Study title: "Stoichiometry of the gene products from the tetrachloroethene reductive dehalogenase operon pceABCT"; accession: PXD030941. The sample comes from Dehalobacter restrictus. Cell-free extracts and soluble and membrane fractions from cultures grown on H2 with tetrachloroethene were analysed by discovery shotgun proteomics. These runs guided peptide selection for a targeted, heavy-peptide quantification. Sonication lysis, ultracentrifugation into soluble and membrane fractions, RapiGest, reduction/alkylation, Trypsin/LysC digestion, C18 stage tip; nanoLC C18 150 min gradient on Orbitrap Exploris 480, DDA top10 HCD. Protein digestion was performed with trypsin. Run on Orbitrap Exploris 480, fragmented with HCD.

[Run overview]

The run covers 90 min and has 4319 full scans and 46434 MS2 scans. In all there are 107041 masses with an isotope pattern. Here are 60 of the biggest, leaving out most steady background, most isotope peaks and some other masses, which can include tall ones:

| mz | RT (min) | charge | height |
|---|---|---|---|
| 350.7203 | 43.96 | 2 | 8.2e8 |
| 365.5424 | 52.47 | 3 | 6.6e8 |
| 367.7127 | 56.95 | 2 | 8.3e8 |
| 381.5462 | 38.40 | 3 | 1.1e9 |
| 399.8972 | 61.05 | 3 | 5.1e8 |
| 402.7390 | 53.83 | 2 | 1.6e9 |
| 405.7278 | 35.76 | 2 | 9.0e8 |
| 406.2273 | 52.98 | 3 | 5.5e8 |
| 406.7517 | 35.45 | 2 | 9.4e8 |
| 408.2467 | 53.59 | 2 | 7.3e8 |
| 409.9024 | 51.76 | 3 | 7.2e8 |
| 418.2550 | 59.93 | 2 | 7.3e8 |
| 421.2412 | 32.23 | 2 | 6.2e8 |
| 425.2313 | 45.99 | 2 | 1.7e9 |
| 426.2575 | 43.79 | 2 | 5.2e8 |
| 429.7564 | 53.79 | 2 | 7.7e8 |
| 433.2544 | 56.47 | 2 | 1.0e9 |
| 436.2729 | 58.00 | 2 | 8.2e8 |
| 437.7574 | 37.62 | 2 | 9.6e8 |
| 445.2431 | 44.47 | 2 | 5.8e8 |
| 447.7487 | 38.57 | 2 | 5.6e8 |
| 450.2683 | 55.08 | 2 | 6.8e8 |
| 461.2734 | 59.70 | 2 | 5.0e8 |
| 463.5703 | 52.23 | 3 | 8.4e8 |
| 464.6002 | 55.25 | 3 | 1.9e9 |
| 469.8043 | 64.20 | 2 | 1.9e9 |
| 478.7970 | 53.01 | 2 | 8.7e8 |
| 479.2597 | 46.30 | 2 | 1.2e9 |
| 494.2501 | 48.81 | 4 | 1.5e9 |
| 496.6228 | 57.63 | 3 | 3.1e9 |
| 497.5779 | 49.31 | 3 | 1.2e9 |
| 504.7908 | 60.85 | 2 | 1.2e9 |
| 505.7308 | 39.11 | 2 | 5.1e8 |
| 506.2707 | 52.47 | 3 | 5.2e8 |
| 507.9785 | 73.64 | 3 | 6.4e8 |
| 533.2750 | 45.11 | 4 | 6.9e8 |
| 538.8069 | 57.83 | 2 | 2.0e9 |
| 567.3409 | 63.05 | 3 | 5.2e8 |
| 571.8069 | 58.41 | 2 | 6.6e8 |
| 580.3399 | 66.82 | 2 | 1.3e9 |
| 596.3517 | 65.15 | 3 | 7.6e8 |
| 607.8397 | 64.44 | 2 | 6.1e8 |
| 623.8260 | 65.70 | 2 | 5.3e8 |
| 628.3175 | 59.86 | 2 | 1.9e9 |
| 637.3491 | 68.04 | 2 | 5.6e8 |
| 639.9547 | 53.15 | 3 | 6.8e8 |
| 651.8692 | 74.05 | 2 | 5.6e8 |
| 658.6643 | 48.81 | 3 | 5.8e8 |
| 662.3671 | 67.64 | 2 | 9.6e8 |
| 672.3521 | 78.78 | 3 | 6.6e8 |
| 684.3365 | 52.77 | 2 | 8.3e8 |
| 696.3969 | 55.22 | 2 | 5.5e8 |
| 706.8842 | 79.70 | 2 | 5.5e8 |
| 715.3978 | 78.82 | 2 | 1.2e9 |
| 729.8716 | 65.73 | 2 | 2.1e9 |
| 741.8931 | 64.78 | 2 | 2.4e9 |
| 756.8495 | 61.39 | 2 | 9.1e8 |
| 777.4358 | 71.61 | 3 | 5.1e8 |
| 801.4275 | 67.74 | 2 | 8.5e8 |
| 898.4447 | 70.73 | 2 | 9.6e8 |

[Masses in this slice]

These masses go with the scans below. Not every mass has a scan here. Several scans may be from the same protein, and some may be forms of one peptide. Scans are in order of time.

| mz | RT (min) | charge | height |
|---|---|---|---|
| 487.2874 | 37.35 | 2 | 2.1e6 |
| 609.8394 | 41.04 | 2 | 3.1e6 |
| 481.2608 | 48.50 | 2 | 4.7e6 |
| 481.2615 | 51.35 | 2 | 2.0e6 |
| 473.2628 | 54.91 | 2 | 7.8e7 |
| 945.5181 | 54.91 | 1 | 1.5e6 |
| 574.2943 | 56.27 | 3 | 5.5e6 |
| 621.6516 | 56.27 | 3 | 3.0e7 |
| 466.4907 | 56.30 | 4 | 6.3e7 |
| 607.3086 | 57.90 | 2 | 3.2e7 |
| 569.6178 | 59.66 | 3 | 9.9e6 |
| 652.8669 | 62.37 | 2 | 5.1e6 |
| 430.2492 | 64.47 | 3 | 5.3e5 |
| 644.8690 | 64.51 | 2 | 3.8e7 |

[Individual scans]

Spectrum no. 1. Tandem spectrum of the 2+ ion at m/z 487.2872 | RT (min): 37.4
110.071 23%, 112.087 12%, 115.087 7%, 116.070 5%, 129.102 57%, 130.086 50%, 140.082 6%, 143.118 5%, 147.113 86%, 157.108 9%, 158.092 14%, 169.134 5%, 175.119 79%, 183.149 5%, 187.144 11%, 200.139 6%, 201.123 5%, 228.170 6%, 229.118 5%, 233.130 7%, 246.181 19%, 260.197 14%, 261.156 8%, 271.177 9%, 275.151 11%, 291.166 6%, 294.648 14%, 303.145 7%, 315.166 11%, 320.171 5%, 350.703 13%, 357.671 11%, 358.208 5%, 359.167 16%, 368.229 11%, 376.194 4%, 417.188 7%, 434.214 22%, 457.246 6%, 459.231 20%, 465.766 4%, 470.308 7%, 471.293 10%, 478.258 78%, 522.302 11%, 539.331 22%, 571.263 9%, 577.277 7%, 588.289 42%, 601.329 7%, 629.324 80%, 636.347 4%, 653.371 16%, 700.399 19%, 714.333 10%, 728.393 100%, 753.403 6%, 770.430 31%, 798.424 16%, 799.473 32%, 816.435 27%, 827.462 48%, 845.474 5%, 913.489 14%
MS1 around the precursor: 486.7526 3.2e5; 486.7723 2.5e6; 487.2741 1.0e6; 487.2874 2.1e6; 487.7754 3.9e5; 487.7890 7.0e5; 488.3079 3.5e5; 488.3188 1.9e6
Leading candidate: TLREEVVK 40%; alternatively none of these 60%
Protein: 3-isopropylmalate dehydrogenase (leuB, A0A857DKW9), if the peptide is right
Ions assigned:
immonium R-NH3 112.087
y1-H2O 129.102
y1-NH3 130.086
y1 147.113
a2 187.144
y2-H2O 228.170
y2 246.181
b5++ 315.166
a5 601.329
b5 629.324
a6 700.399
b6 728.393
b7 827.462

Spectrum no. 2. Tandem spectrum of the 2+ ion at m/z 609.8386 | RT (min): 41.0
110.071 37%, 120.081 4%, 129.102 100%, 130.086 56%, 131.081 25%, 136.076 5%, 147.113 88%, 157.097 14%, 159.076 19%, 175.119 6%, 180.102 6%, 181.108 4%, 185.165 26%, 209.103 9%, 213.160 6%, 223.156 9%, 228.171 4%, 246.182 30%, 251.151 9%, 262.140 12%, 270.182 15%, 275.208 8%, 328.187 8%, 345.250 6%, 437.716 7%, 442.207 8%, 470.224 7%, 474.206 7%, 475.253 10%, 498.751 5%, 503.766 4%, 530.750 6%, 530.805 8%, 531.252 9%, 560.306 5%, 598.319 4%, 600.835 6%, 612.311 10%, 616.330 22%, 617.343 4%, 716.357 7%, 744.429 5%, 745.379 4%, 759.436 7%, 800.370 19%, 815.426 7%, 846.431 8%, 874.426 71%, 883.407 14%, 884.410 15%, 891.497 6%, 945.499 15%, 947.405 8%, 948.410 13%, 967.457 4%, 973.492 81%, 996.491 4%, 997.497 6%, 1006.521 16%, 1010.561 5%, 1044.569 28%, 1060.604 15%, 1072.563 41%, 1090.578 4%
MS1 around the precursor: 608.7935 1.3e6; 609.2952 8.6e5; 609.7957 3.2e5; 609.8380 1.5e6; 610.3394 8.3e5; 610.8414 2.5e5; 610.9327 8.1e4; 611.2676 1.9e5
Leading candidate: SASTLREEVVK 99%
Protein: 3-isopropylmalate dehydrogenase (leuB, A0A857DKW9)
Ions assigned:
y1-H2O 129.102
y1-NH3 130.086
a2 131.081
y1 147.113
b2 159.076
y2-H2O 228.171
y2 246.182
int(EVV) 328.187
y3 345.250
b8++ 437.716
y9++ 530.805
precursor-H2O++ 600.835
b7 745.379
y6 759.436
a8 846.431
b8 874.426
a9 945.499
b9 973.492
a10 1044.569
y9 1060.604
b10 1072.563

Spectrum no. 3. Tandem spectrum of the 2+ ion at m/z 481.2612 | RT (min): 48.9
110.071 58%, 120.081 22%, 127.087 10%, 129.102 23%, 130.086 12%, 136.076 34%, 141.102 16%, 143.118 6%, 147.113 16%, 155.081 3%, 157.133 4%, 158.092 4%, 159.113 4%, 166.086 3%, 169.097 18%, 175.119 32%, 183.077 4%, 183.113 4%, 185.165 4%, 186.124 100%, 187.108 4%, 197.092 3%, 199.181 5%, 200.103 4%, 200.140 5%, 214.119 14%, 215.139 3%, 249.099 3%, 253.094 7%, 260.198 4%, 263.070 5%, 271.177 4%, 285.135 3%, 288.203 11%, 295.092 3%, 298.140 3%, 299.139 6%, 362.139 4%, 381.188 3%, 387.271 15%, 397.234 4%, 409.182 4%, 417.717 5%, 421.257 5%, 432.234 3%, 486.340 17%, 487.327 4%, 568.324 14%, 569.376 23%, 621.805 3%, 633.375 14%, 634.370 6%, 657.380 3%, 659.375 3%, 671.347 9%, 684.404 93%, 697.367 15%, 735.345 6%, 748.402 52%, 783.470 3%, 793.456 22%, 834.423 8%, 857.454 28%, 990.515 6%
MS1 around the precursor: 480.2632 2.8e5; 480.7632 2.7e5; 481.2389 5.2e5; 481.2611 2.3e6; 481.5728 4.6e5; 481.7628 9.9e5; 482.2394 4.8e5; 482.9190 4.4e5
Leading candidate: NVDM(ox)VVIR 99%
Protein: 3-isopropylmalate dehydrogenase (leuB, A0A857DKW9)
Ions assigned:
y1-NH3 158.092
y1 175.119
a2 186.124
b2-NH3 197.092
b2 214.119
y2-NH3 271.177
y2 288.203
int(VDM(ox)) 362.139
y3 387.271
y4 486.340
y5-CH4SO 569.376
y5 633.375
y6-CH4SO 684.404
y6 748.402
y7-CH4SO 783.470
Looks chimeric with: AQHDGVHEFFVR [z=3] - b2 200.103, y3 421.257, y4 568.324, y5 697.367, y6 834.423, y8 990.515

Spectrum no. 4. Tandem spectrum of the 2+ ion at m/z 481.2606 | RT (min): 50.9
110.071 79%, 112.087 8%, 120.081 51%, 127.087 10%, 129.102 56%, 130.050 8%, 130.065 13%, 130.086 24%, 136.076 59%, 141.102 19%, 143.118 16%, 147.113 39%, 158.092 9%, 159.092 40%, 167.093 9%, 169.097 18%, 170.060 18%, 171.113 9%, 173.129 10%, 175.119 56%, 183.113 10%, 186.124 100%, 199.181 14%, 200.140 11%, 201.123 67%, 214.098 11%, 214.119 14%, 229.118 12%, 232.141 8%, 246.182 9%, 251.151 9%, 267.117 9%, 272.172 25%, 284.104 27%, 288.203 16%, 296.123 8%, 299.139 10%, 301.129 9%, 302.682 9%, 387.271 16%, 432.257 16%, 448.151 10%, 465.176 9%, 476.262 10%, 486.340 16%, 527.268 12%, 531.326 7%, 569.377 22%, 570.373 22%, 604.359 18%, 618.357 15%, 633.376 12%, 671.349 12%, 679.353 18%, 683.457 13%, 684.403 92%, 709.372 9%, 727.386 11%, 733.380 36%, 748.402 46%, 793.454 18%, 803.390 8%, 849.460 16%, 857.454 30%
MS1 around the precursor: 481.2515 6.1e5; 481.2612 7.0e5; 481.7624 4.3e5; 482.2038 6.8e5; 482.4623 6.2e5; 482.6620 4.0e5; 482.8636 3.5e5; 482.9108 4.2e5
Same precursor as scan 3, but 2 min later. Recurring here: that scan's b2, y1, y2, y3, y4, y5 and y6.
Leading candidate: NVDM(ox)VVIR 99%
Protein: 3-isopropylmalate dehydrogenase (leuB, A0A857DKW9)
Ions assigned:
immonium R-NH3 112.087
y1-NH3 158.092
y1 175.119
a2 186.124
b2 214.119
y2 288.203
y3 387.271
y4 486.340
y5-CH4SO 569.377
y5 633.376
y6-CH4SO 684.403
y6 748.402

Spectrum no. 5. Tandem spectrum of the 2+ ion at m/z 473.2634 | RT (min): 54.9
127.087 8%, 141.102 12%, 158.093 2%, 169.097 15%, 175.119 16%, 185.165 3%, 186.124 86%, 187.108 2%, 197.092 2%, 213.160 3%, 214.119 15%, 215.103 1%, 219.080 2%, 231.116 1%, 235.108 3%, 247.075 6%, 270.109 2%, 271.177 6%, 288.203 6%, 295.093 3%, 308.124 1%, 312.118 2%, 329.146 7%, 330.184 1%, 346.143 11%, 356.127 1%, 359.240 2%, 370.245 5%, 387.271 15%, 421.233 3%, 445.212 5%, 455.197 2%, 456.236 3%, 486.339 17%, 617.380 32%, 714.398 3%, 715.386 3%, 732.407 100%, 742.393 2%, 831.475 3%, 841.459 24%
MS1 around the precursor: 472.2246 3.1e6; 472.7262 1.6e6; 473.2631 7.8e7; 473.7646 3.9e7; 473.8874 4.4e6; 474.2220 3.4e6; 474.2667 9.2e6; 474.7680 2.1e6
Relative to scan 4, this peptide measures about 15.99 Da lighter. The peaks in common include that scan's b2, y1, y2, y3 and y4. Shifted by that mass: scan 4's y5 to 617.380, y6 to 732.407.
Leading candidate: NVDMVVIR 99%
Protein: 3-isopropylmalate dehydrogenase (leuB, A0A857DKW9)
Ions assigned:
y1-NH3 158.093
y1 175.119
int(VI-CO) 185.165
a2 186.124
int(VD-CO) 187.108
b2-NH3 197.092
int(VI) 213.160
b2 214.119
int(VD) 215.103
int(DM-CO) 219.080
int(MV) 231.116
int(DM) 247.075
y2-NH3 271.177
y2 288.203
b3-NH3 312.118
b3 329.146
int(MVV) 330.184
int(VDM) 346.143
y3-NH3 370.245
y3 387.271
int(VDMV) 445.212
y4 486.339
y5 617.380
y6-H2O 714.398
y6-NH3 715.386
y6 732.407
y7 831.475

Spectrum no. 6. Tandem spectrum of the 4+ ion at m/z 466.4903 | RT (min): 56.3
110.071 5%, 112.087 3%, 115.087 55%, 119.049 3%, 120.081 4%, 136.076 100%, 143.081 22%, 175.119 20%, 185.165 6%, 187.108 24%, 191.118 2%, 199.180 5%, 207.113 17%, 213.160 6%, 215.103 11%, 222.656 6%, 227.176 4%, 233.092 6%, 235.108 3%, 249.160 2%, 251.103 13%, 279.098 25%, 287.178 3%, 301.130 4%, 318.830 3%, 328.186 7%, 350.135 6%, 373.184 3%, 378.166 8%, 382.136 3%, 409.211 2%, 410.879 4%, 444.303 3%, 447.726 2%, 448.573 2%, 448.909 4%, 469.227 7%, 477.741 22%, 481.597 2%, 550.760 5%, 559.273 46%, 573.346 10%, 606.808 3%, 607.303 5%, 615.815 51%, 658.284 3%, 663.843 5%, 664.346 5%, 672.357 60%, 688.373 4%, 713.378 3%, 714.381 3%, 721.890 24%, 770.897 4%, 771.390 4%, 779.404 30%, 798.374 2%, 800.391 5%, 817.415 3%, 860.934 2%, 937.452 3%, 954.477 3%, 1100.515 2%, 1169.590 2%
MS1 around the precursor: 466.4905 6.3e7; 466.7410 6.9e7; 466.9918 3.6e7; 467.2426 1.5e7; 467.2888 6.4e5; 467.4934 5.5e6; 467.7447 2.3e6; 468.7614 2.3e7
Leading candidate: AAYDVLLYHEDEIRR 99%
Protein: 3-isopropylmalate dehydrogenase (leuB, A0A857DKW9)
Ions assigned:
immonium H 110.071
immonium R-NH3 112.087
a2 115.087
immonium Y 136.076
b2 143.081
y1 175.119
int(VL-CO) 185.165
int(DV-CO) 187.108
int(LL-CO) 199.180
int(AY-CO) 207.113
int(VL) 213.160
int(DV) 215.103
y3++ 222.656
int(LL) 227.176
int(AY) 235.108
int(YD-CO) 251.103
int(YD) 279.098
y4++ 287.178
int(YH) 301.130
y7+++ 318.830
int(DVL) 328.186
int(AYD) 350.135
y8+++ 373.184
int(YDV) 378.166
int(HED) 382.136
y6++ 409.211
y9+++ 410.879
y3 444.303
y10+++ 448.573
y10+++ M+1 448.909
y7-NH3++ 469.227
y7++ 477.741
y11+++ 481.597
y8-NH3++ 550.760
y8++ 559.273
y4 573.346
y9-H2O++ 606.808
y9-NH3++ 607.303
y9++ 615.815
y10-NH3++ 663.843
y10-NH3++ M+1 664.346
y10++ 672.357
y5 688.373
y11-NH3++ 713.378
y11++ 721.890
y12-NH3++ 770.897
y12++ 779.404
y6-NH3 800.391
y6 817.415
y13++ 860.934
y7-NH3 937.452
y7 954.477
y8-NH3 1100.515

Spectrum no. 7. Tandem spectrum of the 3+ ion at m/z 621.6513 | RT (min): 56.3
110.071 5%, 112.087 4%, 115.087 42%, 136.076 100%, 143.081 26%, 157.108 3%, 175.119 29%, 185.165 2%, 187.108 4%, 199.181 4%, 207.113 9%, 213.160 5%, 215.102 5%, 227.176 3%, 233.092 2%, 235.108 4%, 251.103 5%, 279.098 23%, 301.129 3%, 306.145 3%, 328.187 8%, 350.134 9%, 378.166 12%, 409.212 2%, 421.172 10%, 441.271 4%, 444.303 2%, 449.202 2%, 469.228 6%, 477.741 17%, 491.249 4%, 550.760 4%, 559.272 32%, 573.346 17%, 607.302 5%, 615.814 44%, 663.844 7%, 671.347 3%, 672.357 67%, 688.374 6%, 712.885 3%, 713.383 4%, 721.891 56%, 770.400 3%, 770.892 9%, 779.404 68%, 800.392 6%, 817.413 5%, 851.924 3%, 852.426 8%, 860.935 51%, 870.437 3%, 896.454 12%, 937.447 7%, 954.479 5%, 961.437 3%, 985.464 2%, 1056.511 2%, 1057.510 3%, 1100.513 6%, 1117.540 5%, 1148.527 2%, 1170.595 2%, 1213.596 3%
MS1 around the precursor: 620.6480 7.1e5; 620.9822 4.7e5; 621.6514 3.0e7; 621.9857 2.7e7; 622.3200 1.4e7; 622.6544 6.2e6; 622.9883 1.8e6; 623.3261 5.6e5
Same neutral mass as scan 6, at another charge and at about the same time. Recurring here: that scan's y7, y7++, y8++, y9++, y10++, y11++, y12++ and y13++.
Leading candidate: AAYDVLLYHEDEIRR 99%
Protein: 3-isopropylmalate dehydrogenase (leuB, A0A857DKW9)
Ions assigned:
immonium H 110.071
immonium R-NH3 112.087
a2 115.087
immonium Y 136.076
b2 143.081
y1-H2O 157.108
y1 175.119
int(VL-CO) 185.165
int(DV-CO) 187.108
int(LL-CO) 199.181
int(AY-CO) 207.113
int(VL) 213.160
int(DV) 215.102
int(LL) 227.176
int(AY) 235.108
int(YD-CO) 251.103
int(YD) 279.098
int(YH) 301.129
b3 306.145
int(DVL) 328.187
int(AYD) 350.134
int(YDV) 378.166
y6++ 409.212
b4 421.172
int(DVLL) 441.271
y3 444.303
int(AYDV) 449.202
y7-NH3++ 469.228
y7++ 477.741
int(YDVL) 491.249
y8-NH3++ 550.760
y8++ 559.272
y4 573.346
y9-NH3++ 607.302
y9++ 615.814
y10-NH3++ 663.844
y5-NH3 671.347
y10++ 672.357
y5 688.374
y11-H2O++ 712.885
y11-NH3++ 713.383
y11++ 721.891
y12-H2O++ 770.400
y12-NH3++ 770.892
y12++ 779.404
y6-NH3 800.392
y6 817.413
y13-H2O++ 851.924
y13-NH3++ 852.426
y13++ 860.935
y14++ 896.454
y7-NH3 937.447
y7 954.479
y8-NH3 1100.513
y8 1117.540
y9-NH3 1213.596

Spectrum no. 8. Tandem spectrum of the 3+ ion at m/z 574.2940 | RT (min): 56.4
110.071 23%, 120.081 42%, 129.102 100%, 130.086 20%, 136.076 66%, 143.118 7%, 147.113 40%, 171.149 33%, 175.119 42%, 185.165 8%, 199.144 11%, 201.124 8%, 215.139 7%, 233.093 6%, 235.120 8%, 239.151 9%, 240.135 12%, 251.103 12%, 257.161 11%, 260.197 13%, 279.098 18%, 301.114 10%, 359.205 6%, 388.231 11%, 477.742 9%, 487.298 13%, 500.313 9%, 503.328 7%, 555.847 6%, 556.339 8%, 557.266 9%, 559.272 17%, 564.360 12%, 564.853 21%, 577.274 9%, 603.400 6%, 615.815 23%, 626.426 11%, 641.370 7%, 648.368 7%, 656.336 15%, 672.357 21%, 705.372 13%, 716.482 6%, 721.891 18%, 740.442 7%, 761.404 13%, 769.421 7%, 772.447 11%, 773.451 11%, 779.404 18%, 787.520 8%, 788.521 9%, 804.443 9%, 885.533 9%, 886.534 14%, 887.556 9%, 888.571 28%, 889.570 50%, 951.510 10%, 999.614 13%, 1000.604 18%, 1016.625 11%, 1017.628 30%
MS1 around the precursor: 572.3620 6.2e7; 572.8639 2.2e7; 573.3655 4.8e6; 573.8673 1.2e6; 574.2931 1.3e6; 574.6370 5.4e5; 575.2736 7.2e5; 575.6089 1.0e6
Compared with scan 7, this peptide measures about 142.07 Da lighter. The two peak together, so the shorter may have broken off the longer in the ion source. Shared peaks include that scan's y1, y7++, y8++, y9++, y10++, y11++ and y12++. Shifted by that mass: that scan's b4 to 279.098 (b2 here).
Leading candidate: YDVLLYHEDEIRR 99%
Protein: 3-isopropylmalate dehydrogenase (leuB, A0A857DKW9)
Ions assigned:
immonium H 110.071
immonium Y 136.076
y1 175.119
a2 251.103
b2 279.098
y7++ 477.742
y8++ 559.272
y9++ 615.815
y10++ 672.357
y11++ 721.891
y12++ 779.404

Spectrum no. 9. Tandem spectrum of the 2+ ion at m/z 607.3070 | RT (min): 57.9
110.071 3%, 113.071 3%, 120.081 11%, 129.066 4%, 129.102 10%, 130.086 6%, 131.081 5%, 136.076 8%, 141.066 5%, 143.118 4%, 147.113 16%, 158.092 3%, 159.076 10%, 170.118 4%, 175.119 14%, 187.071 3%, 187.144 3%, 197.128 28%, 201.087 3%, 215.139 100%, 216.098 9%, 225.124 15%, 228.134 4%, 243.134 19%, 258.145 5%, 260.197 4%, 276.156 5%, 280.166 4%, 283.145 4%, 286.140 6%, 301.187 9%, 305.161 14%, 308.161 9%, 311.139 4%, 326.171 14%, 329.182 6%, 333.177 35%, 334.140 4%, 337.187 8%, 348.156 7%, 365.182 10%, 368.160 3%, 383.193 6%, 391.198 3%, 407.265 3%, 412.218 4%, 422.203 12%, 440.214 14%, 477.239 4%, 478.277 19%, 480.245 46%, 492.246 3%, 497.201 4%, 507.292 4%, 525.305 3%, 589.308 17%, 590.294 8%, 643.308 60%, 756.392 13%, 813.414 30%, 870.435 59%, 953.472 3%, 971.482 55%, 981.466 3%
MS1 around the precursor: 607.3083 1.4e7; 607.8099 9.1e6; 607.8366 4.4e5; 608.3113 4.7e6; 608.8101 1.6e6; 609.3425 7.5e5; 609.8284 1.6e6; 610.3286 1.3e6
Leading candidate: ELTGGIYFGEK 99%
Protein: 3-isopropylmalate dehydrogenase (leuB, A0A857DKW9)
Ions assigned:
immonium F 120.081
y1-H2O 129.102
y1-NH3 130.086
int(TG-CO) 131.081
immonium Y 136.076
int(TG-H2O) 141.066
y1 147.113
int(TG) 159.076
int(GE) 187.071
a2 215.139
int(TGG) 216.098
b2-H2O 225.124
int(GGI) 228.134
b2 243.134
y2-H2O 258.145
y2 276.156
int(YF-CO) 283.145
int(YF) 311.139
b3-H2O 326.171
int(LTGG) 329.182
y3 333.177
int(FGE) 334.140
int(YFG) 368.160
b4-H2O 383.193
int(GGIY) 391.198
b5-H2O 440.214
y9-H2O++ 477.239
y4 480.245
int(YFGE) 497.201
y5 643.308
y6 756.392
y7 813.414
y8 870.435
y9-H2O 953.472
y9 971.482

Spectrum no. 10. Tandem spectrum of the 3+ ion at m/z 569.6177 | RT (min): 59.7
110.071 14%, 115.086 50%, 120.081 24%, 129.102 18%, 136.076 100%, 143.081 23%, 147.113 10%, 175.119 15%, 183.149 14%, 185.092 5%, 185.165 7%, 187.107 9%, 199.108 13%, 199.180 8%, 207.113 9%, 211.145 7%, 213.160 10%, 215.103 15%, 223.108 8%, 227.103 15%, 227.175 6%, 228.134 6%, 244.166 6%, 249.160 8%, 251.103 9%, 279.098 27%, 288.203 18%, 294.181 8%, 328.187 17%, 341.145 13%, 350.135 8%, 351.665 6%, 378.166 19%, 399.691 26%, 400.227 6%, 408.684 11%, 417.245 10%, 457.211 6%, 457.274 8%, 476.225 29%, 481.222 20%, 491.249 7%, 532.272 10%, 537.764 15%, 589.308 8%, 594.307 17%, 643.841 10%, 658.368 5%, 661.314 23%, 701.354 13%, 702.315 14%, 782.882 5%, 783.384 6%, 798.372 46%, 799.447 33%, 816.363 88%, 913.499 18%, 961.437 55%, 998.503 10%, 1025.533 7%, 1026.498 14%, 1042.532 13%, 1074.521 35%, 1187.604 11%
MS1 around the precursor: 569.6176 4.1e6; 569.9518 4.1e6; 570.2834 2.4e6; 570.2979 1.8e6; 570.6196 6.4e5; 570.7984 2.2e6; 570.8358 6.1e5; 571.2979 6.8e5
Against scan 7, this peptide measures about 156.10 Da lighter. Shared peaks include that scan's b2 and y1. Moved by the same mass: scan 7's y3 to 288.203 (y2 here), y4 to 417.245 (y3 here), y5 to 532.272 (y4 here), y6 to 661.314 (y5 here), y7 to 798.372 (y6 here).
Leading candidate: AAYDVLLYHEDEIR 99%
Protein: 3-isopropylmalate dehydrogenase (leuB, A0A857DKW9)
Ions assigned:
immonium H 110.071
a2 115.086
immonium Y 136.076
b2 143.081
y1 175.119
int(VL-CO) 185.165
int(DV-CO) 187.107
int(LL-CO) 199.180
int(VL) 213.160
int(DV) 215.103
int(LL) 227.175
int(YD-CO) 251.103
int(YD) 279.098
y2 288.203
int(DVL) 328.187
int(AYD) 350.135
int(YDV) 378.166
y6++ 399.691
y3 417.245
y7++ 481.222
int(YDVL) 491.249
y4 532.272
y8++ 537.764
y9++ 594.307
y10++ 643.841
y5 661.314
y11++ 701.354
y12++ 782.882
y12++ M+1 783.384
y6 798.372
y7 961.437
y8 1074.521
y9 1187.604

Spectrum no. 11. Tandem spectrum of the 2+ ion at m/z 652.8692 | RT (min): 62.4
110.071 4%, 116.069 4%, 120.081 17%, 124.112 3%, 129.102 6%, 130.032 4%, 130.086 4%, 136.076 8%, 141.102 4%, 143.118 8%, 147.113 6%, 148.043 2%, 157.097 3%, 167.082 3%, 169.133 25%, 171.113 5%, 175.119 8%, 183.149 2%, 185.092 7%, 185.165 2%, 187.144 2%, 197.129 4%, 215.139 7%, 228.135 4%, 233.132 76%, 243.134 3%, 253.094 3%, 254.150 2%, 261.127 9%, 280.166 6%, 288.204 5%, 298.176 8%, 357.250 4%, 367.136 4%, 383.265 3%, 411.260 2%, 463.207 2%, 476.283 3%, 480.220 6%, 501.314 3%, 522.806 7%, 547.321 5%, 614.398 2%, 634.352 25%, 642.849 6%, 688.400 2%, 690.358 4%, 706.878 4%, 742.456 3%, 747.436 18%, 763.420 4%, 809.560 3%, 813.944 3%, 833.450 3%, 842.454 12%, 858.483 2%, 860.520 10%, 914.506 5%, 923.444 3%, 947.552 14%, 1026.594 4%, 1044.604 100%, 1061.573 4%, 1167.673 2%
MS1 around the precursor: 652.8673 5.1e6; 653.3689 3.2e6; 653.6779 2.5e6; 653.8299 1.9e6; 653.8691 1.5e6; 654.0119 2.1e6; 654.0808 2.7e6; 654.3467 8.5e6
Leading candidate: M(ox)IPSLISASTLR 99%
Protein: 3-isopropylmalate dehydrogenase (leuB, A0A857DKW9)
Ions assigned:
int(PS-CO) 157.097
int(PS-H2O) 167.082
y1 175.119
int(PS) 185.092
int(TL-CO) 187.144
b2-CH4SO 197.129
int(TL) 215.139
a2 233.132
b2 261.127
int(IPS-H2O) 280.166
y2 288.204
int(IPS) 298.176
int(IPSL) 411.260
y4 476.283
y10++ 522.806
y5 547.321
y6 634.352
y7 747.436
y8 860.520
y9 947.552
y10-H2O 1026.594
y10 1044.604
Looks chimeric with: ELFGDQLVQVR [z=2] - b2 243.134, y4 501.314, y5 614.398, y6 742.456, y8 914.506, y9 1061.573

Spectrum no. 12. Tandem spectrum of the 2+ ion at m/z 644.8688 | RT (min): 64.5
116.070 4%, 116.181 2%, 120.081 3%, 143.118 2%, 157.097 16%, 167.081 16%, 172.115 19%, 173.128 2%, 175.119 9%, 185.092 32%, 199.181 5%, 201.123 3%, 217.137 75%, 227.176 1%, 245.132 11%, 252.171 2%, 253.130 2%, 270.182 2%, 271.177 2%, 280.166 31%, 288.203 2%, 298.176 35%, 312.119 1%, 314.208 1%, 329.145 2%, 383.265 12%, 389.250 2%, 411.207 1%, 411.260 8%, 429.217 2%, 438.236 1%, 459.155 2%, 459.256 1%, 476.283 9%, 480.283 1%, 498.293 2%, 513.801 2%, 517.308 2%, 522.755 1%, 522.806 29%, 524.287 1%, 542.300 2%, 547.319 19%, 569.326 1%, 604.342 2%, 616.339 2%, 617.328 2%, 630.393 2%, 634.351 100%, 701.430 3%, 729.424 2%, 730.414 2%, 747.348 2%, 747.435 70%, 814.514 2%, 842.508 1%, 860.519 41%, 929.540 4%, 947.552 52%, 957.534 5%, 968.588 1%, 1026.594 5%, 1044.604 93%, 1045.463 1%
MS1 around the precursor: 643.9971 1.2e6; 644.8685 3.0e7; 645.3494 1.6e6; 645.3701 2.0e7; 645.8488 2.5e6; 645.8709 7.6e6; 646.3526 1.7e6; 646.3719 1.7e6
Relative to scan 11, the neutral mass is about 16.00 Da lighter. The peaks in common include that scan's y4, y5, y6, y7, y8, y9, y10 and y10++. Shifted by that mass: that scan's b2 to 245.132.
Leading candidate: MIPSLISASTLR 99%
Protein: 3-isopropylmalate dehydrogenase (leuB, A0A857DKW9)
Ions assigned:
int(PS-CO) 157.097
int(PS-H2O) 167.081
int(SL-CO) 173.128
y1 175.119
int(PS) 185.092
int(LI-CO) 199.181
int(SL) 201.123
a2 217.137
int(LI) 227.176
b2 245.132
y2-NH3 271.177
int(IPS-H2O) 280.166
y2 288.203
int(IPS) 298.176
int(SLI) 314.208
y3 389.250
b4-H2O 411.207
int(IPSL) 411.260
b4 429.217
y4-NH3 459.256
y4 476.283
int(PSLIS) 498.293
y10-H2O++ 513.801
y10++ 522.806
b5-H2O 524.287
b5 542.300
y5 547.319
int(PSLISA) 569.326
y6-H2O 616.339
y6-NH3 617.328
y6 634.351
y7-H2O 729.424
y7-NH3 730.414
y7 747.435
y8-H2O 842.508
y8 860.519
y9-H2O 929.540
y9 947.552
y10-H2O 1026.594
y10 1044.604
Looks chimeric with: QEAM(ox)LAILTGAR [z=2] - b3 329.145, y5 517.308, y6 630.393, y7 701.430, y8 814.514

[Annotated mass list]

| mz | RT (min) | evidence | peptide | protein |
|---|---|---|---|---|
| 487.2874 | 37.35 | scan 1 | TLREEVVK (only a guess) | leuB, if the peptide is right |
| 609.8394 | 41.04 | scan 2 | SASTLREEVVK | leuB |
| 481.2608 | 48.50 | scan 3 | NVDM(ox)VVIR | leuB |
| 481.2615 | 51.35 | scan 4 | NVDM(ox)VVIR | leuB |
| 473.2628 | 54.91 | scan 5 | NVDMVVIR | leuB |
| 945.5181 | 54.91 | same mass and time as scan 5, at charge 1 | NVDMVVIR | leuB |
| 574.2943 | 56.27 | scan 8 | YDVLLYHEDEIRR | leuB |
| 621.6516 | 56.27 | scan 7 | AAYDVLLYHEDEIRR | leuB |
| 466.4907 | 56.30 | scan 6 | AAYDVLLYHEDEIRR | leuB |
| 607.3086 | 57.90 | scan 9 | ELTGGIYFGEK | leuB |
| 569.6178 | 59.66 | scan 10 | AAYDVLLYHEDEIR | leuB |
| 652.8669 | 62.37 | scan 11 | M(ox)IPSLISASTLR | leuB |
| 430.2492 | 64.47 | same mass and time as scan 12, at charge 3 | MIPSLISASTLR | leuB |
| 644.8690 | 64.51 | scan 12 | MIPSLISASTLR | leuB |

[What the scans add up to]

- Scans 2, 3, 4, 5, 6, 7, 8, 9, 10, 11 and 12: 7 peptides of 3-isopropylmalate dehydrogenase (leuB, A0A857DKW9). These scans cover residues 110-145 and 153-167 of its 352 residues. Scan 1 may belong here too.